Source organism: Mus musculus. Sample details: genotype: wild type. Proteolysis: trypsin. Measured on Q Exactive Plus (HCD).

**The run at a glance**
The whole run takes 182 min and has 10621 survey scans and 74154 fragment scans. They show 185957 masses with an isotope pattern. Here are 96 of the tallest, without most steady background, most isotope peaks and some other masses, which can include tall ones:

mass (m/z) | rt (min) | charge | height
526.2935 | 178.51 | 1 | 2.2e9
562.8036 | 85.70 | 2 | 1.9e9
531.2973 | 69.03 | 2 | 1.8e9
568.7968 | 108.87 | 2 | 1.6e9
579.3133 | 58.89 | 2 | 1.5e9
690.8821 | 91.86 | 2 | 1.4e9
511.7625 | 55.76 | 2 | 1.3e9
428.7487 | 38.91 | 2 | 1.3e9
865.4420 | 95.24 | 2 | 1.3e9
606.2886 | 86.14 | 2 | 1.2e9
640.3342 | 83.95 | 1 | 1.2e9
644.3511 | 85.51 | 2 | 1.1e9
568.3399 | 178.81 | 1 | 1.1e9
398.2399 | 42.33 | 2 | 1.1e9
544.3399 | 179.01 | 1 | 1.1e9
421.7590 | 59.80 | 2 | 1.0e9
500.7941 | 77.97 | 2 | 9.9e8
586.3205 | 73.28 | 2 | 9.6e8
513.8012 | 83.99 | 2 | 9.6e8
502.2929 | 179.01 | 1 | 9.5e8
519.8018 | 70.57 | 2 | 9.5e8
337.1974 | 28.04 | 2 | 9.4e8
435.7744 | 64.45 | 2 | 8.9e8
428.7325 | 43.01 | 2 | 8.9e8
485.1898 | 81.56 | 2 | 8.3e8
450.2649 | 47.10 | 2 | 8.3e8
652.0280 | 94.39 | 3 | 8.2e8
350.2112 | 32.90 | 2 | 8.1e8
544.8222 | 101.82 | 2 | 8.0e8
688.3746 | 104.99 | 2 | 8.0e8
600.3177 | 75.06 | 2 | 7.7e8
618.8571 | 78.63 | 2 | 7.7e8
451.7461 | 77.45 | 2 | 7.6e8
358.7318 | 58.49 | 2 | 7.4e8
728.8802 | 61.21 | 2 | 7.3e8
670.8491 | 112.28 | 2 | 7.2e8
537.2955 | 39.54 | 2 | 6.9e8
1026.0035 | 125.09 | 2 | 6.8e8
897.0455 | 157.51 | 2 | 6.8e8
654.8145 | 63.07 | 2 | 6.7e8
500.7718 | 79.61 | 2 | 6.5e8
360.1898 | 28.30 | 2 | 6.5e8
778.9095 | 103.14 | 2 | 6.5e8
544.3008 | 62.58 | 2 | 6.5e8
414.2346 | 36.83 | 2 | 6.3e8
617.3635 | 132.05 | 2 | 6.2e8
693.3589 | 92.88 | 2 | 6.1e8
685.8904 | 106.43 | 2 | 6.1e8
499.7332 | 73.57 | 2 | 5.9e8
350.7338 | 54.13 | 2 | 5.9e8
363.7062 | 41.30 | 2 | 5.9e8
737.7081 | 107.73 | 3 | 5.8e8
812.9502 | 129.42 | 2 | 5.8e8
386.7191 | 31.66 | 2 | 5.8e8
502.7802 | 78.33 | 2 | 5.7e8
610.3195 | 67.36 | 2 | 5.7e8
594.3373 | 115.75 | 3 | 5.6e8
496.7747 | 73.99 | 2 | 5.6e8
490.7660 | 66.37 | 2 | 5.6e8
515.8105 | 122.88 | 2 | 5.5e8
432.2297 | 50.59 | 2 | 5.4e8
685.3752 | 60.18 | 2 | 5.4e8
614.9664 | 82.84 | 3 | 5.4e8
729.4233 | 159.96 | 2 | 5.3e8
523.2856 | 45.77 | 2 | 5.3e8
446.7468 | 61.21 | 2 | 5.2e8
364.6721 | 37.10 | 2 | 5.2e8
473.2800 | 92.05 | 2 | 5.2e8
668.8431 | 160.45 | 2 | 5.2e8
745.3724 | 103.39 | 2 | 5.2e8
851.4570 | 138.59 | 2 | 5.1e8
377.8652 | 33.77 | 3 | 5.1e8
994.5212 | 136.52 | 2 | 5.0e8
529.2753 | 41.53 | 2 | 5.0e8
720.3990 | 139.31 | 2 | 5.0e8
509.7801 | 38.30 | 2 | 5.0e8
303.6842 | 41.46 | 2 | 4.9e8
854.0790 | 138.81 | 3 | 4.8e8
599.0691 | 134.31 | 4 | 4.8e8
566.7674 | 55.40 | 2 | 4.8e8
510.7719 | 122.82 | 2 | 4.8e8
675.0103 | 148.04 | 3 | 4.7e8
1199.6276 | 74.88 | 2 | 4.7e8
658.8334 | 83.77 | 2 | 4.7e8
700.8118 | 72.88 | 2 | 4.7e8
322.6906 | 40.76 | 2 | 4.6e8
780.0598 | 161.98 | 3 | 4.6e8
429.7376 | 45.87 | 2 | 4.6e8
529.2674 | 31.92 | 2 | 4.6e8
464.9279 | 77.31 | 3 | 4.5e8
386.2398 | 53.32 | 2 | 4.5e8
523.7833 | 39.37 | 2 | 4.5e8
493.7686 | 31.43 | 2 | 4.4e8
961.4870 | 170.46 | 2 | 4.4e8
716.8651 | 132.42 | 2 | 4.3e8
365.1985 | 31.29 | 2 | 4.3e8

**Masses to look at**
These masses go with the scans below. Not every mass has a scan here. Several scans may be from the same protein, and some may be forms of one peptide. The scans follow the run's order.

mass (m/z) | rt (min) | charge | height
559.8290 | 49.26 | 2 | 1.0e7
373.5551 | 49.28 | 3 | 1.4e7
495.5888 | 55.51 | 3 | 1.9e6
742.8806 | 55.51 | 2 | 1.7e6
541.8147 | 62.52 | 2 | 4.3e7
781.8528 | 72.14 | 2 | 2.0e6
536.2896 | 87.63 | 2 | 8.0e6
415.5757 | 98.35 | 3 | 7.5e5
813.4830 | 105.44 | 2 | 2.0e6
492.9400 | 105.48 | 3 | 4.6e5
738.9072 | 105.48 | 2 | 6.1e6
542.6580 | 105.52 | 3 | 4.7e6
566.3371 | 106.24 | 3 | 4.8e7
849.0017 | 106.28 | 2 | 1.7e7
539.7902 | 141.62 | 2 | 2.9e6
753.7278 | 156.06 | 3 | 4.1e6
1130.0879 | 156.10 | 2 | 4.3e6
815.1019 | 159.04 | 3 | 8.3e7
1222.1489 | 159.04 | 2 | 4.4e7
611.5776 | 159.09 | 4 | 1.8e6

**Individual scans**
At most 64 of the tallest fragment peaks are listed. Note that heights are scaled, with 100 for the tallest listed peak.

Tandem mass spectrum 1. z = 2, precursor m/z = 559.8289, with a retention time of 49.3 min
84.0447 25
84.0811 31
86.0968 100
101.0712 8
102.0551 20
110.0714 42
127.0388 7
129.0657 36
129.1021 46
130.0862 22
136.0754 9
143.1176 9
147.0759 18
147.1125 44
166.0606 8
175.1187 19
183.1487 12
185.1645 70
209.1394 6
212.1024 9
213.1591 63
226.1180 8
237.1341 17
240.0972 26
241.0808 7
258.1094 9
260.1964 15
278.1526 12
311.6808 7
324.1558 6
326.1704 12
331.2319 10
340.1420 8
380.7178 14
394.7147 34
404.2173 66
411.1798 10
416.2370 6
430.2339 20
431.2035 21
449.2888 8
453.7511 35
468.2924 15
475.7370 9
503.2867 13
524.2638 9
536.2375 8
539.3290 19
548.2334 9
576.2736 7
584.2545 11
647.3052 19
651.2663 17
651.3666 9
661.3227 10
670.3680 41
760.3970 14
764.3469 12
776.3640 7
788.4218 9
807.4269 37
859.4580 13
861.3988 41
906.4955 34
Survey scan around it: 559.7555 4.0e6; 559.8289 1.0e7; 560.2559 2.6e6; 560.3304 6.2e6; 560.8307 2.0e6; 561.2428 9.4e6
First choice: IVVHMAHALK [99%]
Source protein: Acetyl-CoA acetyltransferase, mitochondrial (Acat1, Q8QZT1)
Peaks accounted for:
- imm. K-NH3, 84.0811
- imm. L/I, 86.0968
- imm. H, 110.0714
- y1-H2O, 129.1021
- y1-NH3, 130.0862
- y1, 147.1125
- a2, 185.1645
- internal VH-CO, 209.1394
- b2, 213.1591
- internal VH, 237.1341
- y2, 260.1964
- y3, 331.2319
- internal HMA, 340.1420
- b7^2+, 394.7147
- y7^2+, 404.2173
- internal MAHA, 411.1798
- b8^2+, 430.2339
- b4, 449.2888
- y8^2+, 453.7511
- y4, 468.2924
- y9^2+, 503.2867
- y5, 539.3290
- b6, 651.3666
- y6, 670.3680
- b7, 788.4218
- y7, 807.4269
- b8, 859.4580
- y8, 906.4955

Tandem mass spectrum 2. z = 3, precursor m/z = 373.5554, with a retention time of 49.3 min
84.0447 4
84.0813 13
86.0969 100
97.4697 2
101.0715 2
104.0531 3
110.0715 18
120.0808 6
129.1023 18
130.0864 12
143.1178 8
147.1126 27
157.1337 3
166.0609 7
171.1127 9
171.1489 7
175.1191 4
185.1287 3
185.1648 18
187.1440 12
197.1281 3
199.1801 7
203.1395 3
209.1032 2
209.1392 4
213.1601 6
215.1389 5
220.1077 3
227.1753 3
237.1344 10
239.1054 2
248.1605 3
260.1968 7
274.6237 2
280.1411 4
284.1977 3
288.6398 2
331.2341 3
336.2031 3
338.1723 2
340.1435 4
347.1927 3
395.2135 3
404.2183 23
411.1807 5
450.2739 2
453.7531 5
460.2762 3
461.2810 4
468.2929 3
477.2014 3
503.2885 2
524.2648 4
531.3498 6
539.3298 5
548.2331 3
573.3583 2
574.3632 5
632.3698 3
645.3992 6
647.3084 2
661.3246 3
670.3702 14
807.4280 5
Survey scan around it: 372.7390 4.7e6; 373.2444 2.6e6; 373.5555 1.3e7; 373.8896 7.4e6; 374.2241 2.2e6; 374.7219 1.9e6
Same neutral mass as scan 1, at another charge and at about the same time. The peaks in common include that scan's y3, y4, y5, y6, y7, y7^2+, y8^2+ and y9^2+.
First choice: IVVHMAHALK [99%]
Source protein: Acetyl-CoA acetyltransferase, mitochondrial (Acat1, Q8QZT1)
Peaks accounted for:
- imm. K-NH3, 84.0813
- imm. L/I, 86.0969
- imm. M, 104.0531
- imm. H, 110.0715
- y1-H2O, 129.1023
- y1-NH3, 130.0864
- y1, 147.1126
- internal AL-CO, 157.1337
- internal AL, 185.1287
- a2, 185.1648
- internal AH, 209.1032
- internal VH-CO, 209.1392
- b2, 213.1601
- internal VH, 237.1344
- y2, 260.1968
- internal AHA, 280.1411
- y3, 331.2341
- internal VVH, 336.2031
- internal HMA, 340.1435
- y7^2+, 404.2183
- internal MAHA, 411.1807
- y8^2+, 453.7531
- y4, 468.2929
- internal HMAH, 477.2014
- y9^2+, 503.2885
- y5, 539.3298
- y6, 670.3702
- y7, 807.4280

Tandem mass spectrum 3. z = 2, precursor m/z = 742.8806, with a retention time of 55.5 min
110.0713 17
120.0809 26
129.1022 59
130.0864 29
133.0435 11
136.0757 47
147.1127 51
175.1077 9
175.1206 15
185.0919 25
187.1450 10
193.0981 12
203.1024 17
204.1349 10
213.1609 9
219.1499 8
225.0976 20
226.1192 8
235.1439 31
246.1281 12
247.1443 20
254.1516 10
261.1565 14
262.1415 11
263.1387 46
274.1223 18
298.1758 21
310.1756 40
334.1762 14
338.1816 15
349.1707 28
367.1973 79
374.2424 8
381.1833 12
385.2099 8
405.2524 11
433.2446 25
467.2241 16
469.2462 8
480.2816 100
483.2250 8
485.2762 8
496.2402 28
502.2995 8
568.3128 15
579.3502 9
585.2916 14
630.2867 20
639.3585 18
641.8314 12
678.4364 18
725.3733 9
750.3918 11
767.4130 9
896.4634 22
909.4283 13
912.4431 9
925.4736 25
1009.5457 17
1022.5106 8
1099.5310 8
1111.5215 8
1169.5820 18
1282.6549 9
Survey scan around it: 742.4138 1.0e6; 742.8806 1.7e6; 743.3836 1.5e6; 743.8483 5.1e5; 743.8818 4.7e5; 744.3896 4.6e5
First choice: TTLC[Carbamidomethyl]IEQHQLNK [99%]
Source protein: Calcium uniporter protein, mitochondrial (Mcu, Q3UMR5)
Peaks accounted for:
- imm. H, 110.0713
- y1-H2O, 129.1022
- y1-NH3, 130.0864
- imm. C(cam), 133.0435
- y1, 147.1127
- a2, 175.1077
- b2-H2O, 185.0919
- b2, 203.1024
- y2, 261.1565
- b3-H2O, 298.1758
- y3, 374.2424
- b8-H2O^2+, 483.2250
- y4-NH3, 485.2762
- y4, 502.2995
- y9^2+, 585.2916
- y5, 639.3585
- y10^2+, 641.8314
- y6-NH3, 750.3918
- y6, 767.4130
- y7, 896.4634
- y8, 1009.5457
- b9, 1111.5215
- y9, 1169.5820
- y10, 1282.6549

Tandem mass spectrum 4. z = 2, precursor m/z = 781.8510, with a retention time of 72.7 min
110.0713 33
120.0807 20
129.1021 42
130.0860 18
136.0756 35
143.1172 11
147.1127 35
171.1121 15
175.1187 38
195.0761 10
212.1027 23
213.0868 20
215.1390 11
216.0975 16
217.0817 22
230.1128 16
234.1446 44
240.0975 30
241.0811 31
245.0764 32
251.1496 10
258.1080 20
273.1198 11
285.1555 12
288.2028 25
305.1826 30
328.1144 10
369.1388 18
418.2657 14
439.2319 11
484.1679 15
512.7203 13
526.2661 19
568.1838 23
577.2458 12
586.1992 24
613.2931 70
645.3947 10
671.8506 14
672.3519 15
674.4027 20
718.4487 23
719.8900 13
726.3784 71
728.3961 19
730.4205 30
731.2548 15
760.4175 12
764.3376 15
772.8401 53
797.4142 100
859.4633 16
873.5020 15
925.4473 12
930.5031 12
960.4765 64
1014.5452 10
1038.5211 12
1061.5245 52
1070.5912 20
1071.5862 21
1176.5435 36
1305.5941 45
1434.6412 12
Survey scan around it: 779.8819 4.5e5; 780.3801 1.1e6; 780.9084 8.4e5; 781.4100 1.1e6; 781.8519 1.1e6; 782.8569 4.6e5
First choice: QEQ[Deamidated]DTYALSSYTR [99%]
Source protein: Acetyl-CoA acetyltransferase, mitochondrial (Acat1, Q8QZT1)
Peaks accounted for:
- imm. Y, 136.0756
- y1, 175.1187
- internal DT, 217.0817
- a2, 230.1128
- b2-H2O, 240.0975
- b2-NH3, 241.0811
- internal Q[Deamidated]D, 245.0764
- b2, 258.1080
- b3-H2O, 369.1388
- y3, 439.2319
- b4-H2O, 484.1679
- y4, 526.2661
- b5-NH3, 586.1992
- y5, 613.2931
- y6, 726.3784
- precursor-H2O^2+, 772.8401
- y7, 797.4142
- y8, 960.4765
- y9, 1061.5245
- y10, 1176.5435
- y11, 1305.5941
- y12, 1434.6412

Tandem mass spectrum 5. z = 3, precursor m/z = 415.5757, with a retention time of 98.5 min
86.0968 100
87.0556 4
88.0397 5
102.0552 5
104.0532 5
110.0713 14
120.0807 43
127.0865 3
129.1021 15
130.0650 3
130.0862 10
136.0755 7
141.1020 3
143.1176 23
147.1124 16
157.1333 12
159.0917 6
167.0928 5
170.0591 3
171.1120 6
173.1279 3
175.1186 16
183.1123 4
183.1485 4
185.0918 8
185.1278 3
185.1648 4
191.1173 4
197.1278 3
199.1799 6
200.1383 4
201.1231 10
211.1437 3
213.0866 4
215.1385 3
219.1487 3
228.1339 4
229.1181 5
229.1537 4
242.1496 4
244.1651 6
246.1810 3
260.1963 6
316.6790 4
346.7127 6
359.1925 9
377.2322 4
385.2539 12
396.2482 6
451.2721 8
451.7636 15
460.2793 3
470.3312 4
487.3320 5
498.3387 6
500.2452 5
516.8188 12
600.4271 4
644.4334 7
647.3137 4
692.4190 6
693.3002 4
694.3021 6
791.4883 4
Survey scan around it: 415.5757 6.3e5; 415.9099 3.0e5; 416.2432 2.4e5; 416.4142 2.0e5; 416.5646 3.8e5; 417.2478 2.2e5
First choice: DPLQVH[Carbamidomethyl]LPLR [90%]
Source protein: Calcium uniporter protein, mitochondrial (Mcu, Q3UMR5)
Peaks accounted for:
- imm. L/I, 86.0968
- a1, 88.0397
- imm. H, 110.0713
- y1, 175.1186
- internal PL-CO, 183.1485
- a2, 185.0918
- internal QV-CO, 200.1383
- internal PL, 211.1437
- b2, 213.0866
- internal QV, 228.1339
- internal LQ, 242.1496
- y5^2+, 346.7127
- y9^3+, 377.2322
- y3, 385.2539
- y6^2+, 396.2482
- y7-NH3^2+, 451.7636
- y7^2+, 460.2793
- y4, 498.3387
- y8^2+, 516.8188
- y5, 692.4190
- y6, 791.4883

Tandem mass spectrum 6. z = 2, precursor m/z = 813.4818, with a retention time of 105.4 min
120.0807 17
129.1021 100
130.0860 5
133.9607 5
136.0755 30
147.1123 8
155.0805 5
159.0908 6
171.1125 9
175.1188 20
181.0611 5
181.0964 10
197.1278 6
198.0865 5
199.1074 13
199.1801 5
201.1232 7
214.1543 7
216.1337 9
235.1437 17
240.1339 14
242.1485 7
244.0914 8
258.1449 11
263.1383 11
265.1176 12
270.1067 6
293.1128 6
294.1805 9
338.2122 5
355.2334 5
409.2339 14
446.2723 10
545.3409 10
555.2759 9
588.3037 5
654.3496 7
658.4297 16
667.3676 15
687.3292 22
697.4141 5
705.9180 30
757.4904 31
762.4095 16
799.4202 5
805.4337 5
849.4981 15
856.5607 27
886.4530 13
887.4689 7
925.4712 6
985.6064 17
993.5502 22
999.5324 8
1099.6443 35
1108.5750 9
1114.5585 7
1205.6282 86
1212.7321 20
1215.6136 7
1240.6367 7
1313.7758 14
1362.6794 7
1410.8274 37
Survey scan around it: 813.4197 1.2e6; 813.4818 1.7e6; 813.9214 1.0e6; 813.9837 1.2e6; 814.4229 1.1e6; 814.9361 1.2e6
First choice: SKPTLNEVVIVSAIR [99%]
Source protein: Acetyl-CoA acetyltransferase, mitochondrial (Acat1, Q8QZT1)
Peaks accounted for:
- y1, 175.1188
- b2-NH3, 199.1074
- b2, 216.1337
- internal VSA-H2O, 240.1339
- internal VSA, 258.1449
- y4, 446.2723
- y5, 545.3409
- internal PTLNE, 555.2759
- internal PTLNEV, 654.3496
- y6, 658.4297
- y13^2+, 705.9180
- y7, 757.4904
- y8, 856.5607
- y9, 985.6064
- y10, 1099.6443
- y11, 1212.7321
- y12, 1313.7758
- y13, 1410.8274

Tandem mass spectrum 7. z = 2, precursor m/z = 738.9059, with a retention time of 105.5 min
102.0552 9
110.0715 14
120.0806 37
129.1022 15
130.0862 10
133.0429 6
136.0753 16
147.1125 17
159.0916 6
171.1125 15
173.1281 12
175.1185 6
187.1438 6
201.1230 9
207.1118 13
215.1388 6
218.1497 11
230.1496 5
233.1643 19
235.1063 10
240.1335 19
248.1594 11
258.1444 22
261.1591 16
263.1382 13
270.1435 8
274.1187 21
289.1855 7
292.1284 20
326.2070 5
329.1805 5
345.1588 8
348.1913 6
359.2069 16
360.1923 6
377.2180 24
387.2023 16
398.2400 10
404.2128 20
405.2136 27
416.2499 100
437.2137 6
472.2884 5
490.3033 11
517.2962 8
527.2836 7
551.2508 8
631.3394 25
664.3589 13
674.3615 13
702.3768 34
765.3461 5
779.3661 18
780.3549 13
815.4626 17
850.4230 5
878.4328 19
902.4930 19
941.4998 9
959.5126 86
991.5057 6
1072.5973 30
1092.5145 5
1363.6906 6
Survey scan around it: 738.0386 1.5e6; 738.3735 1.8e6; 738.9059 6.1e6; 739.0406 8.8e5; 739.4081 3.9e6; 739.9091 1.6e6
First choice: IGSFLGSLASQPATK [99%]
Source protein: Acetyl-CoA acetyltransferase, mitochondrial (Acat1, Q8QZT1)
Peaks accounted for:
- imm. F, 120.0806
- y1-H2O, 129.1022
- y1-NH3, 130.0862
- y1, 147.1125
- b2, 171.1125
- internal SL-CO, 173.1281
- internal SL, 201.1230
- internal SF-CO, 207.1118
- a3, 230.1496
- internal FL-CO, 233.1643
- internal SF, 235.1063
- b3-H2O, 240.1335
- y2, 248.1594
- b3, 258.1444
- internal FL, 261.1591
- internal PAT, 270.1435
- internal GSF-H2O, 274.1187
- internal GSF, 292.1284
- internal GSLA, 329.1805
- internal SFL, 348.1913
- a4, 377.2180
- b4-H2O, 387.2023
- y4-H2O, 398.2400
- b4, 405.2136
- y4, 416.2499
- y5-NH3, 527.2836
- y6, 631.3394
- y7, 702.3768
- y8, 815.4626
- y9, 902.4930
- y10-H2O, 941.4998
- y10, 959.5126
- y11, 1072.5973

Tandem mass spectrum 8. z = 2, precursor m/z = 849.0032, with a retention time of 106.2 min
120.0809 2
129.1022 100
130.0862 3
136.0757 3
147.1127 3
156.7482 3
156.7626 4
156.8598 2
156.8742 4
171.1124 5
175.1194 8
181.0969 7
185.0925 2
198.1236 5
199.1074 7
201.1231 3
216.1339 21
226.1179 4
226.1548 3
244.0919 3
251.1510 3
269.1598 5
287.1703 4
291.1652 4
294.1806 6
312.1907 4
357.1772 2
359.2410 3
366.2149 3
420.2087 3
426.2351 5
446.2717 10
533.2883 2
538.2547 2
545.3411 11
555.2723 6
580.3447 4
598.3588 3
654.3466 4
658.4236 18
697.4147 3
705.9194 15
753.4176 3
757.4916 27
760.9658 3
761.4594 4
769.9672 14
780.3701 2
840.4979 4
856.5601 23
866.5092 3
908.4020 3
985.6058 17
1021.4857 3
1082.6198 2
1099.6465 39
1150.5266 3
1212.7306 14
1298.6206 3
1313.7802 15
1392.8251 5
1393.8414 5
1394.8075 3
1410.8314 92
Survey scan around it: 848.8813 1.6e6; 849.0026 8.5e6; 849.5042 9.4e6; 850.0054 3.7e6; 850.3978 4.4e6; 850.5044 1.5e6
Against scan 6, this peptide measures about 71.04 Da heavier. Recurring here: scan 6's y7, y8, y9, y10, y11, y12, y13 and y13^2+. Moved by the same mass: scan 6's b2 to 287.1703 (b3 here).
First choice: ASKPTLNEVVIVSAIR [99%]
Source protein: Acetyl-CoA acetyltransferase, mitochondrial (Acat1, Q8QZT1)
Peaks accounted for:
- internal PT-CO, 171.1124
- y1, 175.1194
- internal PT-H2O, 181.0969
- internal SK-H2O, 198.1236
- internal PT, 199.1074
- internal SK, 216.1339
- internal KP, 226.1548
- internal NE, 244.0919
- b3-H2O, 269.1598
- b3, 287.1703
- internal PTL-H2O, 294.1806
- internal PTL, 312.1907
- internal LNE, 357.1772
- y3, 359.2410
- b4-H2O, 366.2149
- internal PTLN, 426.2351
- y4, 446.2717
- y5, 545.3411
- b6-H2O, 580.3447
- b6, 598.3588
- internal PTLNEV, 654.3466
- y6, 658.4236
- y13^2+, 705.9194
- y7, 757.4916
- y14-H2O^2+, 760.9658
- y14-NH3^2+, 761.4594
- y14^2+, 769.9672
- y8, 856.5601
- y9, 985.6058
- y10-NH3, 1082.6198
- y10, 1099.6465
- y11, 1212.7306
- y12, 1313.7802
- y13-H2O, 1392.8251
- y13, 1410.8314

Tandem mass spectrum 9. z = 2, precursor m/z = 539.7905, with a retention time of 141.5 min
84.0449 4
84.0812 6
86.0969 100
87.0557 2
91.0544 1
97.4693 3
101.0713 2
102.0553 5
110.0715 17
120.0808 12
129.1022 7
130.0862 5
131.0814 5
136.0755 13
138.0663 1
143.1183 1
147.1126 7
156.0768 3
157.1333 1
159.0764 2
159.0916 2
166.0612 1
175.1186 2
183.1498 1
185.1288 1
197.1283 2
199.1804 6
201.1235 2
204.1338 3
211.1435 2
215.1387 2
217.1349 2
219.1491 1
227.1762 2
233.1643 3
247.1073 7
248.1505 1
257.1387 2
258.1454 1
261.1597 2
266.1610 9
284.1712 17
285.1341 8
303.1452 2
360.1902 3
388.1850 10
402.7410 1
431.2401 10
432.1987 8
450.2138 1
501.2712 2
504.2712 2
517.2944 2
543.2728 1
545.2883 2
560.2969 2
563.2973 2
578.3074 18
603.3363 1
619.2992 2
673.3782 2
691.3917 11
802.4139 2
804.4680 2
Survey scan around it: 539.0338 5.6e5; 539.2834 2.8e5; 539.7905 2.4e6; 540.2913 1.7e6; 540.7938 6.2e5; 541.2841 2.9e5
First choice: [Gln->pyro-Glu]-QYLLFFHK [99%]
Source protein: Calcium uniporter protein, mitochondrial (Mcu, Q3UMR5)
Peaks accounted for:
- a1, 84.0449
- imm. K-NH3, 84.0812
- imm. L/I, 86.0969
- imm. Q, 101.0713
- imm. H, 110.0715
- imm. F, 120.0808
- y1-H2O, 129.1022
- y1-NH3, 130.0862
- imm. Y, 136.0755
- y1, 147.1126
- internal LL-CO, 199.1804
- internal LL, 227.1762
- internal LF-CO, 233.1643
- a2, 247.1073
- internal FH-CO, 257.1387
- internal LF, 261.1597
- y2-H2O, 266.1610
- y2, 284.1712
- internal FH, 285.1341
- a3, 360.1902
- b3, 388.1850
- y6^2+, 402.7410
- y3, 431.2401
- internal FFH, 432.1987
- b4, 501.2712
- internal LFFH, 545.2883
- y4-H2O, 560.2969
- y4, 578.3074
- y5, 691.3917
- y6, 804.4680

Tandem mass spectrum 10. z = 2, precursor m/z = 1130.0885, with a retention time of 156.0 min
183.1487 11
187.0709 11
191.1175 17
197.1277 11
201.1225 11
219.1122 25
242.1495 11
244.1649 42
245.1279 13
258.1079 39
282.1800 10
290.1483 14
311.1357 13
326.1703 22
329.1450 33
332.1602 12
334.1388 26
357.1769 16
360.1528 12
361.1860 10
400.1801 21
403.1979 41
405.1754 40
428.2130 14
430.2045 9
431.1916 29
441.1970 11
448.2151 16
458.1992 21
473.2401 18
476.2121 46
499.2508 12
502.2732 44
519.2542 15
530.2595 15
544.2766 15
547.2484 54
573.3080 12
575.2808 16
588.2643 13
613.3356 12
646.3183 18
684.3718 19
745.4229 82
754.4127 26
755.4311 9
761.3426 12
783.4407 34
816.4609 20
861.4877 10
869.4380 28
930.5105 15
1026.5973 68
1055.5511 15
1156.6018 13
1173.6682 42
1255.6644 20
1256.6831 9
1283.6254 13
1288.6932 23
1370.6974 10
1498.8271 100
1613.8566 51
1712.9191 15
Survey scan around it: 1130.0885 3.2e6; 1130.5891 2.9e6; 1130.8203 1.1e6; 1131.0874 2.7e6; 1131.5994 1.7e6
First choice: AFADAAVDPIDFPLAPAYAVPK [99%]
Source protein: Acetyl-CoA acetyltransferase, mitochondrial (Acat1, Q8QZT1)
Peaks accounted for:
- internal AD, 187.0709
- a2, 191.1175
- internal VP, 197.1277
- b2, 219.1122
- internal AAV, 242.1495
- y2, 244.1649
- internal FP, 245.1279
- internal ADA, 258.1079
- internal PLA, 282.1800
- b3, 290.1483
- internal DPI, 326.1703
- internal ADAA, 329.1450
- internal PAY, 332.1602
- internal FAD, 334.1388
- internal DAAV, 357.1769
- internal DFP, 360.1528
- internal APAY, 403.1979
- b4, 405.1754
- internal DPID, 441.1970
- a5, 448.2151
- b5-H2O, 458.1992
- internal PIDF, 473.2401
- b5, 476.2121
- a6, 519.2542
- b6, 547.2484
- internal PLAPAY, 613.3356
- b7, 646.3183
- y7, 745.4229
- b8, 761.3426
- y8, 816.4609
- y10, 1026.5973
- y11, 1173.6682
- y12, 1288.6932
- y14, 1498.8271
- y15, 1613.8566
- y16, 1712.9191

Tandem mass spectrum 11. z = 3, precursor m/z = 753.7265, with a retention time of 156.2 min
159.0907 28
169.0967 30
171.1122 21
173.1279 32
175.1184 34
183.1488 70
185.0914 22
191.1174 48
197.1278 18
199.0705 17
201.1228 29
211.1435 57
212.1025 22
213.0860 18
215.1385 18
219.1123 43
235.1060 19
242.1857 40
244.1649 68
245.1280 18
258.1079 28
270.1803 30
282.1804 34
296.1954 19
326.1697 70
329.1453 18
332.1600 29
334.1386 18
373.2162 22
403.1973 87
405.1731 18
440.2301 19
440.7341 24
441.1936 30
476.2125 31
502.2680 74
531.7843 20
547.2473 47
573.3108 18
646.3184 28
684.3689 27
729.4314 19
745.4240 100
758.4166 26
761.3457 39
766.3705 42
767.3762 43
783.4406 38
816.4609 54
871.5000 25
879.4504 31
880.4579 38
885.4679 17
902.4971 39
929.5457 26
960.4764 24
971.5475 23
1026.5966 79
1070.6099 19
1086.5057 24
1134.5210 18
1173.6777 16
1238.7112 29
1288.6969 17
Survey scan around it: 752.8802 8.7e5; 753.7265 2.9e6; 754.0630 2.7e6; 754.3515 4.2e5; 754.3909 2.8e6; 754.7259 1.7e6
Same neutral mass as scan 10, in a different charge state and at about the same time. Recurring here: scan 10's b6, b7, b8, y2, y7, y8, y10 and y12.
First choice: AFADAAVDPIDFPLAPAYAVPK [99%]
Source protein: Acetyl-CoA acetyltransferase, mitochondrial (Acat1, Q8QZT1)
Peaks accounted for:
- a2, 191.1174
- b2, 219.1123
- y2, 244.1649
- internal ADA, 258.1079
- internal PLA, 282.1804
- internal DPI, 326.1697
- internal ADAA, 329.1453
- internal PAY, 332.1600
- internal FAD, 334.1386
- y7^2+, 373.2162
- internal APAY, 403.1973
- b4, 405.1731
- internal DPID, 441.1936
- b5, 476.2125
- internal PAYAV, 502.2680
- b6, 547.2473
- b7, 646.3184
- y7, 745.4240
- b8, 761.3457
- y8, 816.4609
- y9, 929.5457
- y10, 1026.5966
- b11, 1086.5057
- y12, 1288.6969

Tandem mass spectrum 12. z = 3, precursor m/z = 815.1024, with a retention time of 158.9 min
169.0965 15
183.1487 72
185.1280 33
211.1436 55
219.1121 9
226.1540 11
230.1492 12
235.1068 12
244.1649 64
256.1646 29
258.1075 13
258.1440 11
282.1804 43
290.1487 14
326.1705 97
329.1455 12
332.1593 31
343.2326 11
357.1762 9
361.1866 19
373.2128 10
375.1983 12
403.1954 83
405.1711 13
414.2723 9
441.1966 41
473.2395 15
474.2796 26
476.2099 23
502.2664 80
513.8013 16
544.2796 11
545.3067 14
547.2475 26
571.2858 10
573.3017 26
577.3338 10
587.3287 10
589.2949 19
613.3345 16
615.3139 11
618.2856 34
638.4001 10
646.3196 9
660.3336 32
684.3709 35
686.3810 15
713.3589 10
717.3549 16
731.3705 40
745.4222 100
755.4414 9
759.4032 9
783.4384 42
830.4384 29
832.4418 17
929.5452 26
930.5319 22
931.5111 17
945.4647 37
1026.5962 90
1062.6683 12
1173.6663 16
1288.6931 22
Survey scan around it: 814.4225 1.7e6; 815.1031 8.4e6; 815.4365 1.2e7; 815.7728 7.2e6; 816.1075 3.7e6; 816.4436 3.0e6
Relative to scan 10, the neutral mass is about 184.12 Da heavier. Recurring here: that scan's y2, y7, y10, y11 and y12. Moved by the same mass: scan 10's b4 to 589.2949 (b6 here), b5 to 660.3336 (b7 here), b6 to 731.3705 (b8 here), b7 to 830.4384 (b9 here), b8 to 945.4647 (b10 here).
First choice: IAAFADAAVDPIDFPLAPAYAVPK [99%]
Source protein: Acetyl-CoA acetyltransferase, mitochondrial (Acat1, Q8QZT1)
Peaks accounted for:
- b2, 185.1280
- y2-H2O, 226.1540
- y2, 244.1649
- b3, 256.1646
- internal ADA, 258.1075
- internal PLA, 282.1804
- internal AAF, 290.1487
- internal DPI, 326.1705
- internal ADAA, 329.1455
- internal PAY, 332.1593
- y3, 343.2326
- internal DAAV, 357.1762
- internal AAFA, 361.1866
- y7^2+, 373.2128
- internal APAY, 403.1954
- y4, 414.2723
- internal DPID, 441.1966
- internal PIDF, 473.2395
- internal PAYAV, 502.2664
- y10^2+, 513.8013
- b6-H2O, 571.2858
- y5, 577.3338
- b6, 589.2949
- internal PLAPAY, 613.3345
- b7, 660.3336
- b8-H2O, 713.3589
- b8, 731.3705
- y7, 745.4222
- b9, 830.4384
- y9, 929.5452
- b10, 945.4647
- y10, 1026.5962
- y11, 1173.6663
- y12, 1288.6931

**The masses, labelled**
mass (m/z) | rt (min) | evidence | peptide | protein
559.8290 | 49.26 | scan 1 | IVVHMAHALK | Acat1
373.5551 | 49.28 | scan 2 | IVVHMAHALK | Acat1
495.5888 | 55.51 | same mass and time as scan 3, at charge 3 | TTLC[Carbamidomethyl]IEQHQLNK | Mcu
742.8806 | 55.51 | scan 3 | TTLC[Carbamidomethyl]IEQHQLNK | Mcu
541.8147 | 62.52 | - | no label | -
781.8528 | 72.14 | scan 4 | QEQ[Deamidated]DTYALSSYTR | Acat1
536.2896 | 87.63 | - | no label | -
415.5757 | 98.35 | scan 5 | DPLQVH[Carbamidomethyl]LPLR | Mcu
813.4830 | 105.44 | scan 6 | SKPTLNEVVIVSAIR | Acat1
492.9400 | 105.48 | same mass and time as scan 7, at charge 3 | IGSFLGSLASQPATK | Acat1
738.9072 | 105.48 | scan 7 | IGSFLGSLASQPATK | Acat1
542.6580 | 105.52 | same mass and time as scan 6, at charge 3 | SKPTLNEVVIVSAIR | Acat1
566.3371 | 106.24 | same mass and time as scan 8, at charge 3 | ASKPTLNEVVIVSAIR | Acat1
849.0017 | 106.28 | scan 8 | ASKPTLNEVVIVSAIR | Acat1
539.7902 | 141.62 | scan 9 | [Gln->pyro-Glu]-QYLLFFHK | Mcu
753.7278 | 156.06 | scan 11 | AFADAAVDPIDFPLAPAYAVPK | Acat1
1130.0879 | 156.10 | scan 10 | AFADAAVDPIDFPLAPAYAVPK | Acat1
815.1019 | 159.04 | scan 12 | IAAFADAAVDPIDFPLAPAYAVPK | Acat1
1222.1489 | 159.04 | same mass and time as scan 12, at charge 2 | IAAFADAAVDPIDFPLAPAYAVPK | Acat1
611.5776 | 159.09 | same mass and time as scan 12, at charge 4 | IAAFADAAVDPIDFPLAPAYAVPK | Acat1

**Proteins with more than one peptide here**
- Scans 1, 2, 4, 6, 7, 8, 10, 11 and 12: 7 peptides of Acetyl-CoA acetyltransferase, mitochondrial (Acat1, Q8QZT1). These scans cover residues 31-46, 49-63, 206-218, 309-332 and 391-400 of its 424 residues.
- Scans 3, 5 and 9: 3 peptides of Calcium uniporter protein, mitochondrial (Mcu, Q3UMR5). These scans cover residues 187-198, 297-304 and 335-344 of its 350 residues.